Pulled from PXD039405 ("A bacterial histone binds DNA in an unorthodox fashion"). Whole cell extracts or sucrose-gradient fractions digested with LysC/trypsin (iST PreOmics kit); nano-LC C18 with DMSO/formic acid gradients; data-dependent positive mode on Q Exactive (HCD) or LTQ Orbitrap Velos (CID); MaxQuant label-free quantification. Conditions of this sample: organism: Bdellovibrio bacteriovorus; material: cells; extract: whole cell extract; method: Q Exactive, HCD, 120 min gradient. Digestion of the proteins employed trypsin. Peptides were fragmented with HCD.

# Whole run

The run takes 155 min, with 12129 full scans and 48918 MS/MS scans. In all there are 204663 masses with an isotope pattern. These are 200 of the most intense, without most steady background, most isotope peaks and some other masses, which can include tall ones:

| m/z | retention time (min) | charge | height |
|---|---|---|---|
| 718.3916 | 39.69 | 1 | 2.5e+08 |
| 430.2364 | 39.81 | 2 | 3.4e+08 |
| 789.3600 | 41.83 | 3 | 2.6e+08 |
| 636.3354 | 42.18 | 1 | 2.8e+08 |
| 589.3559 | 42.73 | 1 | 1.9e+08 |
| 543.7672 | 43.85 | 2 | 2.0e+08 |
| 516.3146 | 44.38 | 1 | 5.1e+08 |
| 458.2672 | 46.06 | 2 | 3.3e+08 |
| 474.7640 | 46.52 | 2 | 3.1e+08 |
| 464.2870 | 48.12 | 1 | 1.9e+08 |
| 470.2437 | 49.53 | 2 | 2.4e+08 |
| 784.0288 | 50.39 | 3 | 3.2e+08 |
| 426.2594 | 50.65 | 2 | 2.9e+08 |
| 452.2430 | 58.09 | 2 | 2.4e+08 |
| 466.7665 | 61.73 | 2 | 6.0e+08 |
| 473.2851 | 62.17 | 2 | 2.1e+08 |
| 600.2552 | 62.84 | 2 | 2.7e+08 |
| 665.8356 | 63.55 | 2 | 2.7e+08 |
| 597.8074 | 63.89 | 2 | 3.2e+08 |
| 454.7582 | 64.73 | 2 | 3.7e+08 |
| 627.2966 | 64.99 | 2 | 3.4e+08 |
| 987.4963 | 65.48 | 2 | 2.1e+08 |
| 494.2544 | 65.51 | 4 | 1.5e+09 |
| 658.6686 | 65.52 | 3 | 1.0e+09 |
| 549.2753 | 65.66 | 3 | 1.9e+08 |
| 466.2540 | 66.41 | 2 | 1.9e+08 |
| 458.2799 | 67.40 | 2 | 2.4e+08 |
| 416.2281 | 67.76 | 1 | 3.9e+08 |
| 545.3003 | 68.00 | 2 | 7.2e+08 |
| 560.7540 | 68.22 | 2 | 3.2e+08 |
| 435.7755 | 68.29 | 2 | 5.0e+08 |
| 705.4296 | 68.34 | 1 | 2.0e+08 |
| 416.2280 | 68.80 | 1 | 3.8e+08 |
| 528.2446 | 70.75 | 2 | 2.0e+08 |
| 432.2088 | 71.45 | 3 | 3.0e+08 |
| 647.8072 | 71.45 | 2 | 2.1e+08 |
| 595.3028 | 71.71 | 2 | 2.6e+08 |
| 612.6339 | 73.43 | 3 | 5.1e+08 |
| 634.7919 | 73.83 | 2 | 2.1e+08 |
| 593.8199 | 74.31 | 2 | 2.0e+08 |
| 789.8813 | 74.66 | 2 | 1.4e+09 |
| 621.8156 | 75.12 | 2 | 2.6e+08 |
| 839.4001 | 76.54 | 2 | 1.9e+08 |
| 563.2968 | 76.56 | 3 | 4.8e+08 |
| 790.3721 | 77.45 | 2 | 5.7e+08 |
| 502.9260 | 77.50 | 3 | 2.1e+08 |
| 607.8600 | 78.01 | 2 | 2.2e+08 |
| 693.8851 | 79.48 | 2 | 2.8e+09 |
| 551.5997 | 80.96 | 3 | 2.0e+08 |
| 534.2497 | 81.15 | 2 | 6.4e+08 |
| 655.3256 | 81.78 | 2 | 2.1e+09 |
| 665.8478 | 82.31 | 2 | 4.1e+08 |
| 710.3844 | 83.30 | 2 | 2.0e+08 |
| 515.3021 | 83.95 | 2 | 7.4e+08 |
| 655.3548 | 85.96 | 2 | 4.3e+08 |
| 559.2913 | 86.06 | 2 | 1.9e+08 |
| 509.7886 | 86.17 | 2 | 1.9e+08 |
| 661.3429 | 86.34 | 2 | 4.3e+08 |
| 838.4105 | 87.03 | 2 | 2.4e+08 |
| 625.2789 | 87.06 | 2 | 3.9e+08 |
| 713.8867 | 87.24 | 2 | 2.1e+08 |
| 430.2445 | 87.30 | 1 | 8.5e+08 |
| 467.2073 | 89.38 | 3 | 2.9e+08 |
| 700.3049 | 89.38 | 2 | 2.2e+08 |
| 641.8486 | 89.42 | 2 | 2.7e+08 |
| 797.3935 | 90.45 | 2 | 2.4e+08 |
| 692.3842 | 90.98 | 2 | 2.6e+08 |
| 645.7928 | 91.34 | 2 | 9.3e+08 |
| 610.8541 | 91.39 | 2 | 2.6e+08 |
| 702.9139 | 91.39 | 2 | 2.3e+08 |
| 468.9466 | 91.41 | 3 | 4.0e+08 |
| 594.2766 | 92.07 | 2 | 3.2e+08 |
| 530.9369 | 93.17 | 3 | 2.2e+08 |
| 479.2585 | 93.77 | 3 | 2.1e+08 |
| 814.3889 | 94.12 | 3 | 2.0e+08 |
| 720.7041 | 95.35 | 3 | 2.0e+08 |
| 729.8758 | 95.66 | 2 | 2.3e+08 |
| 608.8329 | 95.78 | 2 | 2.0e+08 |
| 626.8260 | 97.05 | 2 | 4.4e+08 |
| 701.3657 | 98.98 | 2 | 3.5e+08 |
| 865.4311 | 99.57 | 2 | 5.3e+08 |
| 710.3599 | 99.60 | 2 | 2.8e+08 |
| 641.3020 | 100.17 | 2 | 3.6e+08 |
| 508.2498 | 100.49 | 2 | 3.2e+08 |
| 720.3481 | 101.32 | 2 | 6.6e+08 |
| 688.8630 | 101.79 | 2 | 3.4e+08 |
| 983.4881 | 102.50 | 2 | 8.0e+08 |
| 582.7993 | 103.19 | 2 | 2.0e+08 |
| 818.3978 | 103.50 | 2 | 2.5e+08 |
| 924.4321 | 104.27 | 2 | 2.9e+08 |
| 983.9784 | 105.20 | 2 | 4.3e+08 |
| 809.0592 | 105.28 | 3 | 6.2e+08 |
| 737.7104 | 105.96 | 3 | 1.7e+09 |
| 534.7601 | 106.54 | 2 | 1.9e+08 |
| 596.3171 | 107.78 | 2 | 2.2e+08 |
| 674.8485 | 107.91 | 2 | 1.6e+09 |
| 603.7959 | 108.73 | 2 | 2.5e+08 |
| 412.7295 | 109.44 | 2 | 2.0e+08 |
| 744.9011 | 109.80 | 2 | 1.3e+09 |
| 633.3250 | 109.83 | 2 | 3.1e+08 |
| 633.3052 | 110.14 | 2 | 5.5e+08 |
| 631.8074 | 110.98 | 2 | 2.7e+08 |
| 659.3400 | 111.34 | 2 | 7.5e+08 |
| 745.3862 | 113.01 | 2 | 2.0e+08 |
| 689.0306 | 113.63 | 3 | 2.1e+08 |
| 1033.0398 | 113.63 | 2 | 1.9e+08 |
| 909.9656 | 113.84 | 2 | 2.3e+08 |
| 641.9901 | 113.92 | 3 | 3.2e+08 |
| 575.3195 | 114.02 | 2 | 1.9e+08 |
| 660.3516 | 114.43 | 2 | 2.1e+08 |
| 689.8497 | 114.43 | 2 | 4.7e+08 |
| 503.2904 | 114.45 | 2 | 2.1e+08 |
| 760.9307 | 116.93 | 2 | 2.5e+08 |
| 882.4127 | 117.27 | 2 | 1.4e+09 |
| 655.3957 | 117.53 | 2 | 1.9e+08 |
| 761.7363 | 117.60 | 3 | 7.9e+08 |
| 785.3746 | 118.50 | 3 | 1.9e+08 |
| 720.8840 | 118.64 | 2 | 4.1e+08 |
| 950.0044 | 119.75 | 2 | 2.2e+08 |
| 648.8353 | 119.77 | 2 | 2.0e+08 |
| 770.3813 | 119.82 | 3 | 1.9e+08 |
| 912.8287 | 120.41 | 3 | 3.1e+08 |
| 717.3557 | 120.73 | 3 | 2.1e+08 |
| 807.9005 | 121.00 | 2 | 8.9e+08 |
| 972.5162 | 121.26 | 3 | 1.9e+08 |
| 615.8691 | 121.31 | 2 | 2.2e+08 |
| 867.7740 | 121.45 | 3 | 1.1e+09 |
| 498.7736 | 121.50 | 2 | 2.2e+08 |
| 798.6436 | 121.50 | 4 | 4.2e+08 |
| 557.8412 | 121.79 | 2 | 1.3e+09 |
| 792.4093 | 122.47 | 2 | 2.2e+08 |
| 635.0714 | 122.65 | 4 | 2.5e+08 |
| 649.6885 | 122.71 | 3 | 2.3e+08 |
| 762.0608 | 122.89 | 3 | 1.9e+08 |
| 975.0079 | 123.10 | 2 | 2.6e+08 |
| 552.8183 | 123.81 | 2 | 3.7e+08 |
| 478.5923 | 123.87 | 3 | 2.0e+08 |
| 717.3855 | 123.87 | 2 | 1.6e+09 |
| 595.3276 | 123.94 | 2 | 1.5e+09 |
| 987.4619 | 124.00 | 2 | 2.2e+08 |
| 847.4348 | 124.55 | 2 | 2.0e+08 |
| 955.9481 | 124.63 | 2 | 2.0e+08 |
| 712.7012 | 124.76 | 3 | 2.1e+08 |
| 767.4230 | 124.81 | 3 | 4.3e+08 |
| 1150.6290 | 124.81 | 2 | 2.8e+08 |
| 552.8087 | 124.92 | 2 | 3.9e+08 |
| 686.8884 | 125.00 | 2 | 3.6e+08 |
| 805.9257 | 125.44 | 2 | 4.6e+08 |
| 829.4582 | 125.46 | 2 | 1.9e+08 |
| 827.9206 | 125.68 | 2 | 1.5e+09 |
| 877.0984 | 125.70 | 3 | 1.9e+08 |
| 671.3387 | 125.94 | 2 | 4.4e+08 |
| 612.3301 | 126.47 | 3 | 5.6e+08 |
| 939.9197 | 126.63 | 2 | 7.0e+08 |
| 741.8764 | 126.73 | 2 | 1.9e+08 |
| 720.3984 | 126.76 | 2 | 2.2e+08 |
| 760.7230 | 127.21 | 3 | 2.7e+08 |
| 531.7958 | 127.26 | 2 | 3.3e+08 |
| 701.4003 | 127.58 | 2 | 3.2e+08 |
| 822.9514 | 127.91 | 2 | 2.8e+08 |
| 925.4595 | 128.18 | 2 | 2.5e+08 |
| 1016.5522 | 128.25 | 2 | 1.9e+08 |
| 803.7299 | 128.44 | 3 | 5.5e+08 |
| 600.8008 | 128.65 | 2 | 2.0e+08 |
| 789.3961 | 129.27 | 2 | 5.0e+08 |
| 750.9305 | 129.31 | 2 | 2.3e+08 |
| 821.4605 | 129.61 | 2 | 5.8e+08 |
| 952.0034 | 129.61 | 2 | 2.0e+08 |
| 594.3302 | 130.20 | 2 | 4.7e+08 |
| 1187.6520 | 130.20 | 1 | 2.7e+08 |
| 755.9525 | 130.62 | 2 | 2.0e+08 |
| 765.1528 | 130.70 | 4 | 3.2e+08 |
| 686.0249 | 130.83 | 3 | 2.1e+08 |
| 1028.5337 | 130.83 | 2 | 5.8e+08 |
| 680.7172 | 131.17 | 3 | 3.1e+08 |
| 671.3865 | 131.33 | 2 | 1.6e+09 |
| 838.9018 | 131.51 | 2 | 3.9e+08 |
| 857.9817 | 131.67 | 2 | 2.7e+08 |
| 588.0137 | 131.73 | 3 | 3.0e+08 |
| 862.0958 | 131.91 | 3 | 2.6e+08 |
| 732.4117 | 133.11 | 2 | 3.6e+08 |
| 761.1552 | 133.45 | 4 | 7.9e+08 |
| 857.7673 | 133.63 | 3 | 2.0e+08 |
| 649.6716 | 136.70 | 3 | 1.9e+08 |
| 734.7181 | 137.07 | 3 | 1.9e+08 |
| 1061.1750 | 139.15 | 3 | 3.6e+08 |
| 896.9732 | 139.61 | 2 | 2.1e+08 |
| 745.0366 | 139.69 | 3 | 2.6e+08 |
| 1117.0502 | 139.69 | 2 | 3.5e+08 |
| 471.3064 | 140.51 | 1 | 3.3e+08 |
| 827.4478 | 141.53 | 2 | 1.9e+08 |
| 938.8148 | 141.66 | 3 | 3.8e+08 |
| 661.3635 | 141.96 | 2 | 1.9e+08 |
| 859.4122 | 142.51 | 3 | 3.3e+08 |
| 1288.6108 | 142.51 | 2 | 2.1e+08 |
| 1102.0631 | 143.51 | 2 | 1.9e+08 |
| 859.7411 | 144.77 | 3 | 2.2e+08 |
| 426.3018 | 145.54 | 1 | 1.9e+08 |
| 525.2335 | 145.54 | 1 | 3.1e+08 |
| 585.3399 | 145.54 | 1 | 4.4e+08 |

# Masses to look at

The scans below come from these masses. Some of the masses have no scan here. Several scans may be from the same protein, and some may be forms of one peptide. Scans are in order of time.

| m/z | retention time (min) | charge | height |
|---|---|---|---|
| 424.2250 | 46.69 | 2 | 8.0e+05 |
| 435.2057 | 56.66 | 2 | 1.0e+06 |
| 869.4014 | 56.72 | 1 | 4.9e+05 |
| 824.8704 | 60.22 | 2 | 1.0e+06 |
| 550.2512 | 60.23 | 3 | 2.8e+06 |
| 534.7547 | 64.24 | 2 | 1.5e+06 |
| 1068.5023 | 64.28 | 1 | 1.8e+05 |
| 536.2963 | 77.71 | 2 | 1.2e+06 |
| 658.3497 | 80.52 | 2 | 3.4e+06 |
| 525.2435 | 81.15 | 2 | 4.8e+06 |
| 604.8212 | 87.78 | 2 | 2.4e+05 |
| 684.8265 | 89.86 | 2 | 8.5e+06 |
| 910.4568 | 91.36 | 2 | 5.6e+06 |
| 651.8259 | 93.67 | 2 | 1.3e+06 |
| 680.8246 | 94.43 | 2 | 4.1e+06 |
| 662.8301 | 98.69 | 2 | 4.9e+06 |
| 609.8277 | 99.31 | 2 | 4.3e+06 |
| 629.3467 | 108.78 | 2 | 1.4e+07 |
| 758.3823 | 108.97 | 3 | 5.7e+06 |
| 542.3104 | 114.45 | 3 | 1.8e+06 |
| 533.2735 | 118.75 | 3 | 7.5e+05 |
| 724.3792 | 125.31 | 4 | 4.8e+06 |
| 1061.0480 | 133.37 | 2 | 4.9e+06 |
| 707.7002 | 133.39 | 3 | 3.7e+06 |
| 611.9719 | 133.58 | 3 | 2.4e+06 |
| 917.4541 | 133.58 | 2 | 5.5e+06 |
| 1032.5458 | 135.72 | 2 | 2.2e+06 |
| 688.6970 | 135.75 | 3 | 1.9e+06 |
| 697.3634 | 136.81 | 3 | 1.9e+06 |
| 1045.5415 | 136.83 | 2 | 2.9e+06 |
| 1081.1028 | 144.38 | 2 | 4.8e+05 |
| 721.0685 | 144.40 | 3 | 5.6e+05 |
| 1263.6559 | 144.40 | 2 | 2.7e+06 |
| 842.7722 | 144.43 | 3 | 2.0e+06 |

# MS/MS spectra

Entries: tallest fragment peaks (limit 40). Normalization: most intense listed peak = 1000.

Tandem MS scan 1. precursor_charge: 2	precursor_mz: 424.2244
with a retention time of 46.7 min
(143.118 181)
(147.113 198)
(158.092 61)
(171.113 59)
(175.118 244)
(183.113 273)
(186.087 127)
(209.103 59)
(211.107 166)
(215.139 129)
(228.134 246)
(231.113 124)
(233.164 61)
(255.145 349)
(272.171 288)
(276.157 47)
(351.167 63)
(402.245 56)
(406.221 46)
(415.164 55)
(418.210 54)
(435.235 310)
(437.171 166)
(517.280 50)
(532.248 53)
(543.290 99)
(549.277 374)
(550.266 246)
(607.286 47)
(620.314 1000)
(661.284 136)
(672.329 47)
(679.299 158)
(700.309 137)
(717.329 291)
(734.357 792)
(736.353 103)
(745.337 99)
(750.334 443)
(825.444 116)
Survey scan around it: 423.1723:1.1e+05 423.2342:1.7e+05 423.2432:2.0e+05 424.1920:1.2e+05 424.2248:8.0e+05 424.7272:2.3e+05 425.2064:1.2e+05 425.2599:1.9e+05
Ion assignments: y5 620.314 | y6 734.357 | y4 549.277 | y2-NH3 255.145 | y3 435.235 | y6-NH3 717.329 | y2 272.171 | b2 228.134 | y1 175.118 | b2-NH3 211.107 | internal NA 186.087 | y1-NH3 158.092 | y3-NH3 418.210 | y4-NH3 532.248
Rank 1: LNANYPR, 99%
Protein: Uncharacterized protein (Bd0075, Q6MRK3)

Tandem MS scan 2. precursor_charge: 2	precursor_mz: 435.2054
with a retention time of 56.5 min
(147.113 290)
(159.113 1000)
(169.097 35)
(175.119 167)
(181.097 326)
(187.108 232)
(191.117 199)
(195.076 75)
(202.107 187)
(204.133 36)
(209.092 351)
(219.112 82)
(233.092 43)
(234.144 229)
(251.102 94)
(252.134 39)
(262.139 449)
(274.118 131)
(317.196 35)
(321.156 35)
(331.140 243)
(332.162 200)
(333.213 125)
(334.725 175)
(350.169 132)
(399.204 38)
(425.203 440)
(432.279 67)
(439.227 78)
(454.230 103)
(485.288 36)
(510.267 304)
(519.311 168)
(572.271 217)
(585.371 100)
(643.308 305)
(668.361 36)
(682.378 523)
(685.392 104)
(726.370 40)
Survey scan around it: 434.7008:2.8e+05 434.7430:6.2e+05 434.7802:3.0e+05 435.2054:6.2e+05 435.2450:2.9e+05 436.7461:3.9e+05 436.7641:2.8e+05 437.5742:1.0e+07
Ion assignments: y2 262.139 | y3 425.203 | b2-H2O 209.092 | y5 643.308 | y1 147.113 | y4 572.271
Rank 1: EPAFYDK, 99%
Protein: Uncharacterized protein (Bd0075, Q6MRK3)
Probably co-isolated: SVYSVVSK [z=2] - b2 187.108 | y2 234.144 | y3 333.213 | b3 350.169 | y4 432.279 | y5 519.311 | y6 682.378

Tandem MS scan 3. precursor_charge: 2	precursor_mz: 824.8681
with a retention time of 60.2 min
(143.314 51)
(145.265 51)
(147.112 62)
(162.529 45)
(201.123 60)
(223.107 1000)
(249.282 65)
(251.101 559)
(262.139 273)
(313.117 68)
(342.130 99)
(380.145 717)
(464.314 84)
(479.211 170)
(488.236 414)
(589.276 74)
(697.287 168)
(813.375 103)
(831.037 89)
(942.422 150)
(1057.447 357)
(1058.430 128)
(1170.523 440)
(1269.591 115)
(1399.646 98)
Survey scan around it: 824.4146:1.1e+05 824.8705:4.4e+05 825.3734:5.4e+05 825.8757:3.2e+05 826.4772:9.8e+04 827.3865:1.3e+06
Ion assignments: a2 223.107 | b3 380.145 | b2 251.101 | y10 1170.523 | y4 488.236 | y9 1057.447 | y2 262.139 | b4 479.211 | y8 942.422 | y11 1269.591 | y7 813.375 | internal PED 342.130 | y5 589.276 | y1 147.112
Rank 1: SYEVLDEHSTPEDK, 99%
Protein: Putative methyltransferases (Bd3107, Q6MIP4)

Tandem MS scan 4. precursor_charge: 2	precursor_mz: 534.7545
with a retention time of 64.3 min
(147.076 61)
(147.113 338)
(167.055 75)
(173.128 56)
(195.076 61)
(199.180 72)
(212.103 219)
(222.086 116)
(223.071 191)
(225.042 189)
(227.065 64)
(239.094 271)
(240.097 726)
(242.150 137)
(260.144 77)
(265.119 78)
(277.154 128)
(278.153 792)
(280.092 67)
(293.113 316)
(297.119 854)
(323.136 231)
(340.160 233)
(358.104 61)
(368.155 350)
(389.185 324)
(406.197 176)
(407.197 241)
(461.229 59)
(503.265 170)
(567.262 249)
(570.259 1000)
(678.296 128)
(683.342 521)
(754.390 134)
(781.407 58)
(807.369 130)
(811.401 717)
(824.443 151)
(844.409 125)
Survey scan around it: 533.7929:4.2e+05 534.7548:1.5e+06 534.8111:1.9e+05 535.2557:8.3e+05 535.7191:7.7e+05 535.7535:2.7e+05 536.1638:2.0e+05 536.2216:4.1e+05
Ion assignments: y4 570.259 | b3-H2O 297.119 | y2 278.153 | b2-H2O 240.097 | y7 811.401 | y5 683.342 | b4-H2O 368.155 | y1 147.113 | y3-H2O 389.185 | internal YE 293.113 | y3 407.197 | internal IYE 406.197 | internal GAI 242.150 | internal IY 277.154 | internal YE-CO 265.119 | y2-H2O 260.144 | y8-H2O++ 461.229
Rank 1: EQGAIYEMK, 99%
Protein: Uncharacterized protein (Bd0075, Q6MRK3)

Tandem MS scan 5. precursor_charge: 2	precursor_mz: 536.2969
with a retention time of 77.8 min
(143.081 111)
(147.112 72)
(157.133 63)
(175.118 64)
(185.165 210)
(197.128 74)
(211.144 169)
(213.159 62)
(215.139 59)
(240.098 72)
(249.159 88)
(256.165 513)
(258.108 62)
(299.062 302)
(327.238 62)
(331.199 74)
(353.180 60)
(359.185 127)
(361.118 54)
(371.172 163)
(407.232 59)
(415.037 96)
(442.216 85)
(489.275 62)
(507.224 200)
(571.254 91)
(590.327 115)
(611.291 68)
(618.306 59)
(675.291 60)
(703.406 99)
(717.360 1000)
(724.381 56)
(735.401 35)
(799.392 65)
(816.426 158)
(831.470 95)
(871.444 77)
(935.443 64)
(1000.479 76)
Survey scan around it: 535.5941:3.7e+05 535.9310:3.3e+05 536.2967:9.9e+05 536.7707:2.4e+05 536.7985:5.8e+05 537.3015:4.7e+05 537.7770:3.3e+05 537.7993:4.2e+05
Ion assignments: y6 717.360 | b3 256.165 | internal LV-CO 185.165 | y4 507.224 | internal PL 211.144 | internal PLC[+57.0215] 371.172 | y7 816.426 | y6++ 359.185 | b2 143.081 | internal PLC[+57.0215]AE 571.254 | internal VP 197.128 | y1 147.112 | y7-NH3 799.392 | internal LV 213.159 | internal C[+57.0215]AE 361.118
Rank 1: AALVPLC[+57.0215]AEK, 90% / AALVPIC[+57.0215]AEK, 10%
Protein: Putative methyltransferases (Bd3107, Q6MIP4)

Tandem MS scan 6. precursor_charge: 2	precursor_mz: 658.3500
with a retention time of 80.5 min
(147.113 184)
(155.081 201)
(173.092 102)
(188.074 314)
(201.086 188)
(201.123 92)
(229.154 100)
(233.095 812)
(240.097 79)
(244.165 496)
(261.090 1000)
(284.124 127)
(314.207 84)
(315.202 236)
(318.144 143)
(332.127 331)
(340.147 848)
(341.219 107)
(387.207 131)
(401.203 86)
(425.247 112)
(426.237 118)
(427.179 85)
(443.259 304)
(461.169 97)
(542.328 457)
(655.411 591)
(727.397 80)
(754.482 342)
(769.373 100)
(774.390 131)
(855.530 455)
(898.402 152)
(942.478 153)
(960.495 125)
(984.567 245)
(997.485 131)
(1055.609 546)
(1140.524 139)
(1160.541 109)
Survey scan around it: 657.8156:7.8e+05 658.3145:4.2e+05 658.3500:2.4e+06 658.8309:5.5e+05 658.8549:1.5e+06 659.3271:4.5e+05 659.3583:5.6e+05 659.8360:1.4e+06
Ion assignments: b2 261.090 | a2 233.095 | y6 655.411 | y10 1055.609 | y2 244.165 | y5 542.328 | y8 855.530 | y7 754.482 | b3 332.127 | y4 443.259 | y9 984.567 | y3 315.202 | internal EA 201.086 | y1 147.113 | y4-NH3 426.237 | y4-H2O 425.247 | internal IVQ 341.219 | internal EA-CO 173.092 | b4 461.169 | internal TV 201.123 | internal AETV 401.203 | internal TVI 314.207
Rank 1: MEAETVIVQAPK, 99%
Protein: Uncharacterized protein (Bd0075, Q6MRK3)

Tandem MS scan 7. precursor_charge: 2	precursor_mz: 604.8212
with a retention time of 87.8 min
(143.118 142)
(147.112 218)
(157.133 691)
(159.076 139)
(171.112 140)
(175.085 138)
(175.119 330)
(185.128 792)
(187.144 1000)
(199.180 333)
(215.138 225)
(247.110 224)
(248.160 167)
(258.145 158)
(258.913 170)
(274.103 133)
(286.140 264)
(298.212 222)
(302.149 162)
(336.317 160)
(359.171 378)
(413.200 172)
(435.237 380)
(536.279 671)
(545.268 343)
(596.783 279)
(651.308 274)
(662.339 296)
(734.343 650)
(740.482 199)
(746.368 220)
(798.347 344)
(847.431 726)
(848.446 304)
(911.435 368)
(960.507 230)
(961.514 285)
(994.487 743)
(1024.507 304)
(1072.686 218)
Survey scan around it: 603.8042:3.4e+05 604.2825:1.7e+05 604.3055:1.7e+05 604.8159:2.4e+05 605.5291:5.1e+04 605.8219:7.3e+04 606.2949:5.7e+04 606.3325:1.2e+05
Ion assignments: b2 185.128 | y7-CH4SO 847.431 | a2 157.133 | y4 536.279 | y6-CH4SO 734.343 | y3 435.237 | y7 911.435 | y6 798.347 | y1 175.119 | y8 1024.507 | y5 651.308 | b3 298.212
Rank 1: AIILM[+15.9949]DTPYR, 90% / AIIIM[+15.9949]DTPYR, 10%
Protein: Putative methyltransferases (Bd3107, Q6MIP4)

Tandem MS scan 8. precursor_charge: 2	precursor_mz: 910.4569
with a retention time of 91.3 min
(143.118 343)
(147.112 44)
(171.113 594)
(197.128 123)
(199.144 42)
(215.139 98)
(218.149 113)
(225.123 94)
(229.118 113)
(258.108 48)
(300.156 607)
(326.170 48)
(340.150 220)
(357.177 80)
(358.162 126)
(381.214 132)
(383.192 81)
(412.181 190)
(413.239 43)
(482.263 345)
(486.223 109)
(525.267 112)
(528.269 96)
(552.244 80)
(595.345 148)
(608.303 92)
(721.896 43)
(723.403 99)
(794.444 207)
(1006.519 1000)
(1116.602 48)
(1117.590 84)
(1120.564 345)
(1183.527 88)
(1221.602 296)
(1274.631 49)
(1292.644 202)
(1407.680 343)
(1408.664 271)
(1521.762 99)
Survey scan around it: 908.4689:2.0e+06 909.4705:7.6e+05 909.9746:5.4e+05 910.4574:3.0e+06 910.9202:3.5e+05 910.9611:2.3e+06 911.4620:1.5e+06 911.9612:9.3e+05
Ion assignments: y9 1006.519 | b3 300.156 | b2 171.113 | y10 1120.564 | y4 482.263 | y13 1407.680 | a2 143.118 | y11 1221.602 | internal EID-H2O 340.150 | y7 794.444 | y12 1292.644 | internal PDAQ 412.181 | y5 595.345 | y3 381.214 | internal EID 358.162 | internal IT-H2O 197.128 | internal VE 229.118 | y2 218.149 | internal PDAQI 525.267 | y6 723.403 | internal IT 215.139 | b5 528.269 | y12-H2O 1274.631 | y1 147.112 | b4 413.239
Rank 1: AVEIDATNPDAQITYAK, 99%
Protein: Uncharacterized protein (Bd0075, Q6MRK3)

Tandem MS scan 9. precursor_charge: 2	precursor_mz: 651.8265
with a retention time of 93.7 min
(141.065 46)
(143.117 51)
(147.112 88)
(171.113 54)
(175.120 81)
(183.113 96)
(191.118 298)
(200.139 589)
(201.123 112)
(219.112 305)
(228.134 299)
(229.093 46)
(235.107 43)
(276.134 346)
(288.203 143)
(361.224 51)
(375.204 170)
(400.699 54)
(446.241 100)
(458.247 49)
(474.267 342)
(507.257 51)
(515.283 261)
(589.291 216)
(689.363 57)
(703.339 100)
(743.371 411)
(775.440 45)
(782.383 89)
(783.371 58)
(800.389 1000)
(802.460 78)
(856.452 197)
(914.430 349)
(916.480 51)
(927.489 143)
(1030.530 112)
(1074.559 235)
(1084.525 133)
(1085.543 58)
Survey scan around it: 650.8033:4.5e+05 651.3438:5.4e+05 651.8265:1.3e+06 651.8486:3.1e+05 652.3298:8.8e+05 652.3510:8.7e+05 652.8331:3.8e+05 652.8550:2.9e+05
Ion assignments: y7 800.389 | internal LN-CO 200.139 | y8 914.430 | b3 276.134 | y4 474.267 | b2 219.112 | internal LN 228.134 | a2 191.118 | y5 589.291 | y2 288.203 | y10 1084.525 | y6 703.339 | y7-H2O 782.383 | y1 175.120 | y7-NH3 783.371 | internal GL 171.113 | y7++ 400.699 | internal GL-CO 143.117
Rank 1: AFGLNPNN[+0.9840]GELR, 99%
Protein: Uncharacterized protein (Bd0075, Q6MRK3)

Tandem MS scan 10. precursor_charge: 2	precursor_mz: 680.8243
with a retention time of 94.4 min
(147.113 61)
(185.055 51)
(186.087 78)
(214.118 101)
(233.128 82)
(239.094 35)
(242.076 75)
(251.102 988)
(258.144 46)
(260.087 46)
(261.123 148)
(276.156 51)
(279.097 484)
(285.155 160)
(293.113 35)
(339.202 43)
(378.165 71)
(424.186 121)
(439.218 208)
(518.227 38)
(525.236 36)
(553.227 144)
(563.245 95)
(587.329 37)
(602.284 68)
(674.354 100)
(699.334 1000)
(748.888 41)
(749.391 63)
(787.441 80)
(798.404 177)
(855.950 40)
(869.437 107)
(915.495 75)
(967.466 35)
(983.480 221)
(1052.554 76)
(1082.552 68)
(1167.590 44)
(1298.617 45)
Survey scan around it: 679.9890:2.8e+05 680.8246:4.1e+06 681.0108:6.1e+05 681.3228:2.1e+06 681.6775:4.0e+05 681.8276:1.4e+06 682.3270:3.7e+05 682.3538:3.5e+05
Ion assignments: y5 699.334 | a2 251.102 | b2 279.097 | y8 983.480 | y3 439.218 | y6 798.404 | internal VNA 285.155 | internal PY 261.123 | internal PYYE 553.227 | internal PYY 424.186 | y7 869.437 | internal VN 214.118 | b5 563.245 | internal PY-CO 233.128 | internal NA 186.087 | b3 378.165 | y9 1082.552 | y4 602.284 | y1 147.113 | y2 276.156 | y2-H2O 258.144 | internal YE 293.113
Rank 1: DYVNAVPYYEK, 99%
Protein: Uncharacterized protein (Bd0075, Q6MRK3)

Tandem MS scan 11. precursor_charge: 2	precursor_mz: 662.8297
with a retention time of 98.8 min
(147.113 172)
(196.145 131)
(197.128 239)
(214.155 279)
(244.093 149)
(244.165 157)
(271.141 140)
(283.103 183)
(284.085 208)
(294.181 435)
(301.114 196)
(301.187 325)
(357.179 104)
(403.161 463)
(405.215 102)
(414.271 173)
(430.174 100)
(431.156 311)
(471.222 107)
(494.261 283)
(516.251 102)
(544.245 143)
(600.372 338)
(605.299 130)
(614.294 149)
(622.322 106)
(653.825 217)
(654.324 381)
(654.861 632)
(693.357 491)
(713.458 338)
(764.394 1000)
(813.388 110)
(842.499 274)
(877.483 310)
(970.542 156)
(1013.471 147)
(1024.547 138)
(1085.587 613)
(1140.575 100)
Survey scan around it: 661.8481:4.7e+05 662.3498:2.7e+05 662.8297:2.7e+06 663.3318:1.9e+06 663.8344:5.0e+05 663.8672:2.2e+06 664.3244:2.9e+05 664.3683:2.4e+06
Ion assignments: y7 764.394 | y6 693.357 | y2 294.181 | prec-NH3++ 654.324 | b4-NH3 431.156 | y8 877.483 | y4 494.261 | prec-H2O++ 653.825 | b3-NH3 284.085 | b3 301.114 | b3-H2O 283.103 | y1 147.113 | b6-H2O 614.294 | b10-H2O 1013.471 | b5-NH3 544.245 | internal AAQ 271.141 | y9 1024.547 | y5-NH3 605.299 | b8-H2O 813.388 | y5 622.322 | y3-H2O 405.215 | b4-H2O 430.174
Rank 1: QGDFLAAQAEFK, 99%
Protein: Uncharacterized protein (Bd0075, Q6MRK3)

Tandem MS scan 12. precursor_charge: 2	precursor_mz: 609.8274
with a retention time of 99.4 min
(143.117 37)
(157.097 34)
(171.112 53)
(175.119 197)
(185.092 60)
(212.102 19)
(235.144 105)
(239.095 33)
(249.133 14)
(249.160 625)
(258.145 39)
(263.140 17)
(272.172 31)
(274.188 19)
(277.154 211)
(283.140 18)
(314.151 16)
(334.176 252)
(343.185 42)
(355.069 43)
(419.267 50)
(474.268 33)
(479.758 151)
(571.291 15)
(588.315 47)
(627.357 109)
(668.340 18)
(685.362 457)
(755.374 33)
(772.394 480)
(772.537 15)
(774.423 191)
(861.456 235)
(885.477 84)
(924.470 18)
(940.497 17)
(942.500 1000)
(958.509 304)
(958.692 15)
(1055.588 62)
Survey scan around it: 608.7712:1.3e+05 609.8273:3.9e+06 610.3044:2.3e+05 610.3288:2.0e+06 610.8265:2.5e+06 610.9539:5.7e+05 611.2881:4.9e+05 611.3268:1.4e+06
Ion assignments: y9 942.500 | a2 249.160 | y7 772.394 | y6 685.362 | b3 334.176 | b2 277.154 | y1 175.119 | y8 885.477 | y10 1055.588 | internal SP 185.092 | internal LG 171.112 | y5 588.315 | y6++ 343.185 | internal GLS 258.145 | internal LG-CO 143.117 | internal SP-CO 157.097 | y4 474.268 | y7-NH3 755.374 | internal PN 212.102 | y6-NH3 668.340 | internal PNA 283.140
Rank 1: YLGLSPNALDR, 99%
Protein: Uncharacterized protein (Bd0075, Q6MRK3)
Probably co-isolated: VYPSFGNLAPR [z=2] - b2 263.140 | y2 272.172 | y6 627.357 | y7 774.423 | y8 861.456 | y9 958.509

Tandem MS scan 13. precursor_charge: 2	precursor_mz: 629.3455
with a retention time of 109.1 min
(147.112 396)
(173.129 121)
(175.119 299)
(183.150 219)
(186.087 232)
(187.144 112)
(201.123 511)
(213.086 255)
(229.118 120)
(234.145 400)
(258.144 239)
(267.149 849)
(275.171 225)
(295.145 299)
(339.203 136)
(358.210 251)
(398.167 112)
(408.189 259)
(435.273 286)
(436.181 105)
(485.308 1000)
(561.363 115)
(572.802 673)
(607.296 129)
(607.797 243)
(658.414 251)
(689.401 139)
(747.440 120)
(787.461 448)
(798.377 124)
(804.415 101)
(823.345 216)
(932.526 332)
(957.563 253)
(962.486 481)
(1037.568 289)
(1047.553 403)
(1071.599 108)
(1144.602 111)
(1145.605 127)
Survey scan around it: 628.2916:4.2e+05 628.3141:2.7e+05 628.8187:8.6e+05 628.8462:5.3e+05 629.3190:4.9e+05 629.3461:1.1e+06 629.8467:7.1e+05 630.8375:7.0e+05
Ion assignments: y10++ 572.802 | y9 1047.553 | y2 234.145 | y1 147.112 | y8 932.526 | a2 183.150 | y10 isotope 1145.605 | b7 798.377 | y6 747.440 | y5 561.363 | internal PDGQ 398.167 | y10 1144.602
Rank 1: LPDGQWTLISK, 99%
Protein: Uncharacterized protein (Bd0075, Q6MRK3)

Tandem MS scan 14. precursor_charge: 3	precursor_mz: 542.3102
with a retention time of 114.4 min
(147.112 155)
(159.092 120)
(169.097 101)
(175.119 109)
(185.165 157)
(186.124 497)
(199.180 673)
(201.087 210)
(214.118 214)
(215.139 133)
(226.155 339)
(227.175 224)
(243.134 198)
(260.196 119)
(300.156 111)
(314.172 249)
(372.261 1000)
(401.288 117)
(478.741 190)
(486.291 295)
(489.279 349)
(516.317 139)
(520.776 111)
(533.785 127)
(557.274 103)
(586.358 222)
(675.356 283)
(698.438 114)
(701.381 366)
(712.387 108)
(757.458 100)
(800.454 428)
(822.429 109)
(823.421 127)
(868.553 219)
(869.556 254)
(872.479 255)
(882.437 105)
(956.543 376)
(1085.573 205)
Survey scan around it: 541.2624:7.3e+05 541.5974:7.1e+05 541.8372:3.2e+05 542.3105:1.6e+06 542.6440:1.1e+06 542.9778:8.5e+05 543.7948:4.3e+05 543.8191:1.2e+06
Ion assignments: y3 372.261 | a2 199.180 | y7 800.454 | y9 956.543 | y6 701.381 | internal LEA 314.172 | b2 227.175 | y5 586.358 | y10 1085.573 | y1 147.112 | internal LEG 300.156
Rank 1: LLEALEGVVDVDPKK, 99%
Protein: Uncharacterized protein (Bd0075, Q6MRK3)

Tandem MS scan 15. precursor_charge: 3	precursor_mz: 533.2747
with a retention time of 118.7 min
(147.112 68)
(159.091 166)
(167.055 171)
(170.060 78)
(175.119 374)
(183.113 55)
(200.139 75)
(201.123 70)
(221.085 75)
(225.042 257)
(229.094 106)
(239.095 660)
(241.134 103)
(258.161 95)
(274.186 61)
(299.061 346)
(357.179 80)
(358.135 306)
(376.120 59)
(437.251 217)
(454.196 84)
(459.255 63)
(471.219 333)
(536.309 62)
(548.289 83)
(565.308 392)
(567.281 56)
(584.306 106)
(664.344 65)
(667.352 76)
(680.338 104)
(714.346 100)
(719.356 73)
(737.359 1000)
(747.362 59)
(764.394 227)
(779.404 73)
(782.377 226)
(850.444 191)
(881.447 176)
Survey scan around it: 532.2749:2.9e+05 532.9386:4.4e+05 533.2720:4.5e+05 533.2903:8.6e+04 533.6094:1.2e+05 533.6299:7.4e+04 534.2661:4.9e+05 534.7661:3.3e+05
Ion assignments: y6 737.359 | y4 565.308 | y1 175.119 | b4 471.219 | b3 358.135 | y3 437.251 | y7 850.444 | b5 584.306 | b2 229.094 | y5 680.338 | b4-NH3 454.196 | y4-NH3 548.289 | internal NEL 357.179 | y6-H2O 719.356 | y2 274.186 | b6 747.362 | b5-NH3 567.281
Rank 1: NNELLYLGDQYVR picked at isotope +1, 99%
Protein: Uncharacterized protein (Bd0075, Q6MRK3)

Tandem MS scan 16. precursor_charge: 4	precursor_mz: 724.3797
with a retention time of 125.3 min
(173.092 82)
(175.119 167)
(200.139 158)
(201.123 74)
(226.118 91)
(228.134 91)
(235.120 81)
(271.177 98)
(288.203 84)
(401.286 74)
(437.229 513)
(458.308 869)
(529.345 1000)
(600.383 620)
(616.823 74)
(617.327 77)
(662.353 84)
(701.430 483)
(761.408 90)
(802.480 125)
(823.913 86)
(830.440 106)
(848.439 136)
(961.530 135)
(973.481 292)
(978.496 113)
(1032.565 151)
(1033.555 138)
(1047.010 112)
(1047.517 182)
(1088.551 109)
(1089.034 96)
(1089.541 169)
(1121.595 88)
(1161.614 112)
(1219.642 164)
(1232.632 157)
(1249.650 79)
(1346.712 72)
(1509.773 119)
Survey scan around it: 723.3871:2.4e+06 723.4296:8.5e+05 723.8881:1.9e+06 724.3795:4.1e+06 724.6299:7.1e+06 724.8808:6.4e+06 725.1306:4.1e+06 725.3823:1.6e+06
Ion assignments: y5 529.345 | y4 458.308 | y6 600.383 | b3 437.229 | y7 701.430 | b17++ 973.481 | b18++ isotope 1047.517 | b19-NH3++ isotope 1089.541 | y1 175.119 | internal QV-CO 200.139 | b11 1232.632 | b9 1032.565 | b7 848.439 | b8 961.530 | y8 802.480 | b10 1161.614 | b18++ 1047.010 | y2-NH3 271.177 | b19-NH3++ 1089.034 | internal QV 228.134 | internal PQ 226.118 | b6 761.408 | y11 1121.595 | y2 288.203 | internal TA 173.092 | internal HP 235.120 | y12 1249.650 | b11++ isotope 617.327 | y3 401.286 | b11++ 616.823 | internal SL 201.123
Rank 1: WLHPQVSLAEALYHQGDFTTAAGILR, 99%
Protein: Uncharacterized protein (Bd0075, Q6MRK3)

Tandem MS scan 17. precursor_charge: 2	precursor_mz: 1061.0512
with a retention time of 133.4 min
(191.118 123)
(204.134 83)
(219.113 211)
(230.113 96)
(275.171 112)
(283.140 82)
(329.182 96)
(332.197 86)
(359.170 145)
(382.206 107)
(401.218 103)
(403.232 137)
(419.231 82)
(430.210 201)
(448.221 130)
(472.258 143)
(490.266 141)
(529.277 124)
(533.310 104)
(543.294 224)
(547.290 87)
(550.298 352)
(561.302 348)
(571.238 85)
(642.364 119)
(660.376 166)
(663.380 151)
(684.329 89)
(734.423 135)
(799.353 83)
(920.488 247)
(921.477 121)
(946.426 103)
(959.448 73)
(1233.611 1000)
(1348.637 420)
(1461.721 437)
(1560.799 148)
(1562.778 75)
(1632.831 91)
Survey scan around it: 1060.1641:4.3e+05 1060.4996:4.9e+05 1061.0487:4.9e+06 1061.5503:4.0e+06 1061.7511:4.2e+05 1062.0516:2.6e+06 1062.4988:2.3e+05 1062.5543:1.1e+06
Ion assignments: y12 1233.611 | y14 1461.721 | y13 1348.637 | y5 550.298 | b6 561.302 | y9 920.488 | b6-H2O 543.294 | b2 219.113 | b7 660.376 | y6 663.380 | y15 1560.799 | b5-H2O 472.258 | b5 490.266 | y4 403.232 | y7 734.423 | a2 191.118 | b7-H2O 642.364 | y3 275.171 | a6 533.310 | b4-H2O 401.218 | internal SAAV 329.182 | internal SAA 230.113 | b3 332.197 | internal PTDGEA 571.238 | y2 204.134 | b4 419.231
Rank 1: AFLSAAVLDPTDGEALFQAGK, 99%
Protein: Uncharacterized protein (Bd0075, Q6MRK3)

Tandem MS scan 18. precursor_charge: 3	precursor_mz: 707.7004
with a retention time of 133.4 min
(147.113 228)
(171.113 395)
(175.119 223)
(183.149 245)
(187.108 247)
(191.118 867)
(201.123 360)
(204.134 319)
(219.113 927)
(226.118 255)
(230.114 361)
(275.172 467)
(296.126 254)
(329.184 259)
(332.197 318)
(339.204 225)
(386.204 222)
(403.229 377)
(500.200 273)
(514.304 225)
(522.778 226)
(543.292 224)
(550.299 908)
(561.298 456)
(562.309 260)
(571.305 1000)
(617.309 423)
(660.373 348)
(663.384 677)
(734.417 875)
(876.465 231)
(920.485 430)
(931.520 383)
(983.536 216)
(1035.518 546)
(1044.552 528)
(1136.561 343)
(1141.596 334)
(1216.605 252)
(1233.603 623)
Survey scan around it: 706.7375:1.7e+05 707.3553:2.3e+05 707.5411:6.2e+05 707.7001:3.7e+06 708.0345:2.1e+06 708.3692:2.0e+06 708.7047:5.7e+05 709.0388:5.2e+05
The same neutral mass as scan 17, at another charge and at about the same time. The peaks in common include scan 17's y2, y3, y4, y5, y6, y7, y9 and y12.
Ion assignments: b2 219.113 | y5 550.299 | y7 734.417 | a2 191.118 | y6 663.384 | y12 1233.603 | y10 1035.518 | y3 275.172 | b6 561.298 | y9 920.485 | y12++ 617.309 | internal AV 171.113 | y4 403.229 | internal SAA 230.114 | internal LS 201.123 | b7 660.373 | y11 1136.561 | y2 204.134 | b3 332.197 | internal PTDGE 500.200 | internal SAAV 329.184 | y2-NH3 187.108 | y1 147.113 | b6-H2O 543.292 | y4-NH3 386.204
Rank 1: AFLSAAVLDPTDGEALFQAGK, 99%
Protein: Uncharacterized protein (Bd0075, Q6MRK3)

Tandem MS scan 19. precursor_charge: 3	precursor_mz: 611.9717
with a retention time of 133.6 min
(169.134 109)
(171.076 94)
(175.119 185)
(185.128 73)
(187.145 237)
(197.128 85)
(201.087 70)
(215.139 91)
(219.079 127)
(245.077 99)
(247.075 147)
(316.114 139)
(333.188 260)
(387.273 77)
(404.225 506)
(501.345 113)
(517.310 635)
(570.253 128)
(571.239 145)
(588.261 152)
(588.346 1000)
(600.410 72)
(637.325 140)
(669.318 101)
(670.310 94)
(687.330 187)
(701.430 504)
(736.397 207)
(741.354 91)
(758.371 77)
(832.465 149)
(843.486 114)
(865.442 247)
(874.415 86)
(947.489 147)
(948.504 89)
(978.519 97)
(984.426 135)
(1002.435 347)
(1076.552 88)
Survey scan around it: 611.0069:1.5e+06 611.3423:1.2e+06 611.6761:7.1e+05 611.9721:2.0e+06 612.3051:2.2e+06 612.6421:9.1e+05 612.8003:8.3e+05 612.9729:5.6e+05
Ion assignments: y6 588.346 | y5 517.310 | y4 404.225 | y7 701.430 | b10 1002.435 | y3 333.188 | b7 687.330 | y1 175.119 | b6 588.261 | y8 832.465 | y9 947.489 | internal DM 247.075 | b6-NH3 571.239 | internal AED 316.114 | b10-H2O 984.426 | b6-H2O 570.253 | internal DM-CO 219.079 | b7-H2O 669.318 | internal ED 245.077 | b7-NH3 670.310 | b8 758.371 | internal LA 185.128 | internal AE 201.087
Rank 1: QSGSLDVAEDMLALASAR, 99%
Protein: Uncharacterized protein (Bd0075, Q6MRK3)

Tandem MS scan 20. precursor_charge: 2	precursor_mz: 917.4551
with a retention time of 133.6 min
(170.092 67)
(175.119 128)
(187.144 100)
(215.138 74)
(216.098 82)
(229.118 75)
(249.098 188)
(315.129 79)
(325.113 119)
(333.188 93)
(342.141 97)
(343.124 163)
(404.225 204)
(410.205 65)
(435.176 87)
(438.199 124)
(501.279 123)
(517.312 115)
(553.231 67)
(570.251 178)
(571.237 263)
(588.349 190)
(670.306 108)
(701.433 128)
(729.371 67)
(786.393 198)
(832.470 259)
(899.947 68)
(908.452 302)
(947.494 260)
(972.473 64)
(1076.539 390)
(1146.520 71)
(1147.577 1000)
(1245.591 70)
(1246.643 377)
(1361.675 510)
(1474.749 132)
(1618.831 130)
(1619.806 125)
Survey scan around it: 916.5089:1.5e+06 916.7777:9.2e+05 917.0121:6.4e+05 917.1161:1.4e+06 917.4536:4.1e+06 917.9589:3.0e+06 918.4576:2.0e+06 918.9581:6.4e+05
Same neutral mass as scan 19, in a different charge state and at about the same time. Recurring here: scan 19's y1, y3, y4, y5, y6, y7, y8 and y9.
Ion assignments: y11 1147.577 | y13 1361.675 | y10 1076.539 | y12 1246.643 | prec-H2O++ 908.452 | b6-NH3 571.237 | y9 947.494 | y8 832.470 | y4 404.225 | y6 588.349 | b6-H2O 570.251 | b4-NH3 343.124 | y14 1474.749 | y1 175.119 | y7 701.433 | y5 517.312 | b7-NH3 670.306 | b4-H2O 342.141 | y3 333.188 | b2 216.098 | internal LD 229.118 | y14-NH3++ 729.371
Rank 1: QSGSLDVAEDMLALASAR, 99%
Protein: Uncharacterized protein (Bd0075, Q6MRK3)

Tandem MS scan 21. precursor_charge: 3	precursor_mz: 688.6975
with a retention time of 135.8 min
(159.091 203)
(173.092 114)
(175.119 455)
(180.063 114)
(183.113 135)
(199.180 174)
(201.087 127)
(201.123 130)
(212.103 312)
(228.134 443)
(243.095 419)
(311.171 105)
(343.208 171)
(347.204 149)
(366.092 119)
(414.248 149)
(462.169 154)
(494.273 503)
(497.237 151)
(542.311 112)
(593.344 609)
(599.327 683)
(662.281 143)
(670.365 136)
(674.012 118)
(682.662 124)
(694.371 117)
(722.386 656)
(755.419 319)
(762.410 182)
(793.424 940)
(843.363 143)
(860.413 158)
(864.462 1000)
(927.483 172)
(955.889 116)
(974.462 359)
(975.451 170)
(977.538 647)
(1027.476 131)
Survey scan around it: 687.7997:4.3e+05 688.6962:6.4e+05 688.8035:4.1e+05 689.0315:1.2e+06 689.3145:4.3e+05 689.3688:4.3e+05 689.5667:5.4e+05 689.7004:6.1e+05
Ion assignments: y8 864.462 | y7 793.424 | y6 722.386 | y9 977.538 | y5 593.344 | y4 494.273 | y1 175.119 | b2 228.134 | b9 974.462 | internal NP 212.103 | internal PNVAD 497.237 | y3 347.204 | internal AE 201.087 | internal TA 173.092 | internal PNV 311.171
Rank 1: LNPNVADSYILAAEVFTAR, 99%
Protein: Uncharacterized protein (Bd0075, Q6MRK3)

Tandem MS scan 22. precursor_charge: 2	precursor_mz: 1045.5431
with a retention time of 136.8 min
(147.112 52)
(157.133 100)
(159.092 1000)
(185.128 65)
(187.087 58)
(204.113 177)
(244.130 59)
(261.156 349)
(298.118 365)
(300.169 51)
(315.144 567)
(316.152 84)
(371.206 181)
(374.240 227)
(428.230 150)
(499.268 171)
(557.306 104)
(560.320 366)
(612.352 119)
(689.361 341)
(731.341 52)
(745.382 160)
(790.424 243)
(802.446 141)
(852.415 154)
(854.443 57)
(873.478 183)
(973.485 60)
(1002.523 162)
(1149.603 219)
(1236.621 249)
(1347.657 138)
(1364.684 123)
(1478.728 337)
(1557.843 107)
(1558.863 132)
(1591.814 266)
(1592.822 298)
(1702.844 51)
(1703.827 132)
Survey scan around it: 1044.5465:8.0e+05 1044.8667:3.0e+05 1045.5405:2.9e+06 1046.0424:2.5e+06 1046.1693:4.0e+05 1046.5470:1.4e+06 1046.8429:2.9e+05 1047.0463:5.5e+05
Ion assignments: immonium W 159.092 | internal WQ 315.144 | y4 560.320 | y2 261.156 | y5 689.361 | y12 1478.728 | y13 isotope 1592.822 | y13 1591.814 | y10 1236.621 | y3 374.240 | y9 1149.603 | y7 873.478 | b3 371.206 | b4 499.268 | y8 1002.523 | internal LWQ 428.230 | y6 802.446 | y11-NH3 1347.657 | y11 1364.684 | b5 612.352 | a2 157.133 | b2 185.128 | y2-NH3 244.130 | b7 854.443 | y1 147.112 | internal LW 300.169 | y14-NH3 1702.844
Rank 1: ALWQLNQSFEAIEWLNK, 99%
Protein: Uncharacterized protein (Bd0075, Q6MRK3)

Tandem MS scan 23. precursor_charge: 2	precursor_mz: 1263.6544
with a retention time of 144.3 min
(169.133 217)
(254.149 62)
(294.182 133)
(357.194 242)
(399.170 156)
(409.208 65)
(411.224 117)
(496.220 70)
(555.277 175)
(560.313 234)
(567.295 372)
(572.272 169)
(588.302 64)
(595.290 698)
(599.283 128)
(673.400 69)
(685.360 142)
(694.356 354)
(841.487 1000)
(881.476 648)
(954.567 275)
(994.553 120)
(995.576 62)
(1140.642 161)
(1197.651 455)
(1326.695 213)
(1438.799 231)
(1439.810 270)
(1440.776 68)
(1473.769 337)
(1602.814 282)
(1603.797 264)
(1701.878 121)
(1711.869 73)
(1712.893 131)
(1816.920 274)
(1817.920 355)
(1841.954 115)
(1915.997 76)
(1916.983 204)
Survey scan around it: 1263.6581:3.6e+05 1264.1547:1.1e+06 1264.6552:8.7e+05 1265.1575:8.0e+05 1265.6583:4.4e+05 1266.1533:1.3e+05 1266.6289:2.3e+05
Ion assignments: y7 881.476 | y12 isotope 1439.810 | y12 1438.799 | b6-H2O 555.277 | y4 572.272 | y5 685.360 | y2 294.182 | y8 994.553 | b18 1841.954 | y3 409.208 | internal PVLYD 588.302 | b3-H2O 254.149
Rank 1: GTIEATLEGSEPFSLLPVLYDFK, 90%
Protein: Uncharacterized protein (Bd0075, Q6MRK3)

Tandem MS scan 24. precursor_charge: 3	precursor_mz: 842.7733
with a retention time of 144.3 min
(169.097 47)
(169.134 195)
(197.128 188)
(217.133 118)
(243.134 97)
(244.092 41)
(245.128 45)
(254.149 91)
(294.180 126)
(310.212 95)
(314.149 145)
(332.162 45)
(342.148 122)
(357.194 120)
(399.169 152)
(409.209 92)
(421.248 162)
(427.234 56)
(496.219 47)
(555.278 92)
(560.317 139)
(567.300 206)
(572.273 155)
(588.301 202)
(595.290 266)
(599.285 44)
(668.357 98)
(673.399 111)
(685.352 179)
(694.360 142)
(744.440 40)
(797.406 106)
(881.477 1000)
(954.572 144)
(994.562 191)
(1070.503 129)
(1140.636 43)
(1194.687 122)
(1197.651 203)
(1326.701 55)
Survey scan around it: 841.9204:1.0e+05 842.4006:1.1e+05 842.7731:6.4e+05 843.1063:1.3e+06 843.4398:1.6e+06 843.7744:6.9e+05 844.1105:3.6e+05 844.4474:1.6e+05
Same neutral mass as scan 23, in a different charge state and at about the same time. The peaks in common include that scan's y2, y3, y4, y5, y7 and y8.
Ion assignments: y7 881.477 | internal PVLYD 588.301 | internal PV-CO 169.134 | y8 994.562 | internal PV 197.128 | y5 685.352 | y4 572.273 | internal PFS-H2O 314.149 | b11-H2O 1070.503 | y2 294.180 | y10 1194.687 | internal PF-CO 217.133 | b8-H2O 797.406 | b7-H2O 668.357 | internal IE 243.134 | internal LPV 310.212 | b6-H2O 555.278 | y3 409.209 | b3-H2O 254.149 | internal PF 245.128 | internal PFS 332.162
Rank 1: GTIEATLEGSEPFSLLPVLYDFK, 90%
Protein: Uncharacterized protein (Bd0075, Q6MRK3)

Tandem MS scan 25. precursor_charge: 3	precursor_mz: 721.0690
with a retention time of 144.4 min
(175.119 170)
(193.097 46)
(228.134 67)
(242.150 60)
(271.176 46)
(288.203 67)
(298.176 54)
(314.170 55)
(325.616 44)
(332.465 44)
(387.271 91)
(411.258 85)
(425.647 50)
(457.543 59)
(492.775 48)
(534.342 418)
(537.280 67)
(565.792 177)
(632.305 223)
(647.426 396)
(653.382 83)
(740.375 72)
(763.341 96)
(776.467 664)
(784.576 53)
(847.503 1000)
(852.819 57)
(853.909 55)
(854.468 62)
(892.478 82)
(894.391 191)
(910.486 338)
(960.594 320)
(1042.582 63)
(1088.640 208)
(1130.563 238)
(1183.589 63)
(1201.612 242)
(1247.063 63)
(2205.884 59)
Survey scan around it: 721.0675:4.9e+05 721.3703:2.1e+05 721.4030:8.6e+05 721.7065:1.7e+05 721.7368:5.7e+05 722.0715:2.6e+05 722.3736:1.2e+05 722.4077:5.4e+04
Ion assignments: y7 847.503 | y6 776.467 | y4 534.342 | y5 647.426 | b9 910.486 | y8 960.594 | b12 1201.612 | b11 1130.563 | y10 1088.640 | y1 175.119 | y3 387.271 | b4 411.258 | b6 653.382 | b9-H2O 892.478 | y2 288.203 | b12-H2O 1183.589 | internal GAL 242.150 | internal IEA 314.170 | b3 298.176 | y2-NH3 271.176
Rank 1: IPSLIEAEGYGALAEIFVLR, 99%
Protein: Uncharacterized protein (Bd0075, Q6MRK3)

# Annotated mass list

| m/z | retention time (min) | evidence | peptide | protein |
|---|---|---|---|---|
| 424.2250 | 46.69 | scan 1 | LNANYPR | Uncharacterized protein (Q6MRK3) |
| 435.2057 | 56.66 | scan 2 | EPAFYDK | Uncharacterized protein (Q6MRK3) |
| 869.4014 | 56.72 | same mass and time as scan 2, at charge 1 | EPAFYDK | Uncharacterized protein (Q6MRK3) |
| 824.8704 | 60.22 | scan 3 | SYEVLDEHSTPEDK | Putative methyltransferases (Q6MIP4) |
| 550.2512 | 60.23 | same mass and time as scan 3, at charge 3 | SYEVLDEHSTPEDK | Putative methyltransferases (Q6MIP4) |
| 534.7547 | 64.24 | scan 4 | EQGAIYEMK | Uncharacterized protein (Q6MRK3) |
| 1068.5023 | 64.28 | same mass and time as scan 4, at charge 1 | EQGAIYEMK | Uncharacterized protein (Q6MRK3) |
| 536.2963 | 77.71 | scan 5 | AALVPLC[+57.0215]AEK | Putative methyltransferases (Q6MIP4) |
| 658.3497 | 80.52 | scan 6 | MEAETVIVQAPK | Uncharacterized protein (Q6MRK3) |
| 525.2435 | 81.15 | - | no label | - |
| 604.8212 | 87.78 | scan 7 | AIILM[+15.9949]DTPYR | Putative methyltransferases (Q6MIP4) |
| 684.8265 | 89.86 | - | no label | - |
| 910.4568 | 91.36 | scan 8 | AVEIDATNPDAQITYAK | Uncharacterized protein (Q6MRK3) |
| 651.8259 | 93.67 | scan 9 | AFGLNPNN[+0.9840]GELR | Uncharacterized protein (Q6MRK3) |
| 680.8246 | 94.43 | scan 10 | DYVNAVPYYEK | Uncharacterized protein (Q6MRK3) |
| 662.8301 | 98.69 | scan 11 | QGDFLAAQAEFK | Uncharacterized protein (Q6MRK3) |
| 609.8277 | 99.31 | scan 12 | YLGLSPNALDR | Uncharacterized protein (Q6MRK3) |
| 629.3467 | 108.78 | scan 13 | LPDGQWTLISK | Uncharacterized protein (Q6MRK3) |
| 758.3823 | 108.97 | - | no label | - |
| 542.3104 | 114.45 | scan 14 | LLEALEGVVDVDPKK | Uncharacterized protein (Q6MRK3) |
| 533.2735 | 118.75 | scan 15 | NNELLYLGDQYVR picked at isotope +1 | Uncharacterized protein (Q6MRK3) |
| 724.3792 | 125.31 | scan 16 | WLHPQVSLAEALYHQGDFTTAAGILR | Uncharacterized protein (Q6MRK3) |
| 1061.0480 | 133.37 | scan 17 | AFLSAAVLDPTDGEALFQAGK | Uncharacterized protein (Q6MRK3) |
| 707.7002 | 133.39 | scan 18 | AFLSAAVLDPTDGEALFQAGK | Uncharacterized protein (Q6MRK3) |
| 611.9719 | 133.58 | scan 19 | QSGSLDVAEDMLALASAR | Uncharacterized protein (Q6MRK3) |
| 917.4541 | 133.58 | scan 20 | QSGSLDVAEDMLALASAR | Uncharacterized protein (Q6MRK3) |
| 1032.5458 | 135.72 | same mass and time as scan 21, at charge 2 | LNPNVADSYILAAEVFTAR | Uncharacterized protein (Q6MRK3) |
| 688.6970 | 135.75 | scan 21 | LNPNVADSYILAAEVFTAR | Uncharacterized protein (Q6MRK3) |
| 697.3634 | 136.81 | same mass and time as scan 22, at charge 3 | ALWQLNQSFEAIEWLNK | Uncharacterized protein (Q6MRK3) |
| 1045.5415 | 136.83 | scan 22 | ALWQLNQSFEAIEWLNK | Uncharacterized protein (Q6MRK3) |
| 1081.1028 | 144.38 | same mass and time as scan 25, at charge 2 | IPSLIEAEGYGALAEIFVLR | Uncharacterized protein (Q6MRK3) |
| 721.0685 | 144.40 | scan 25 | IPSLIEAEGYGALAEIFVLR | Uncharacterized protein (Q6MRK3) |
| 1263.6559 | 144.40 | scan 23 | GTIEATLEGSEPFSLLPVLYDFK | Uncharacterized protein (Q6MRK3) |
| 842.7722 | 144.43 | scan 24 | GTIEATLEGSEPFSLLPVLYDFK | Uncharacterized protein (Q6MRK3) |

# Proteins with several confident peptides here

- Scans 1, 2, 4, 6, 8, 9, 10, 11, 12, 13, 14, 15, 16, 17, 18, 19, 20, 21, 22, 23, 24 and 25: 19 peptides of Uncharacterized protein (Bd0075, Q6MRK3). These scans cover residues 60-92, 96-107, 329-351, 360-370, 378-403, 447-466, 479-490, 509-533, 552-568, 687-703, 785-805, 826-832, 860-878, 911-928, 938-946 and 959-969 of its 981 residues.
- Scans 3, 5 and 7: 3 peptides of Putative methyltransferases (Bd3107, Q6MIP4). These scans cover residues 50-73 and 153-162 of its 218 residues.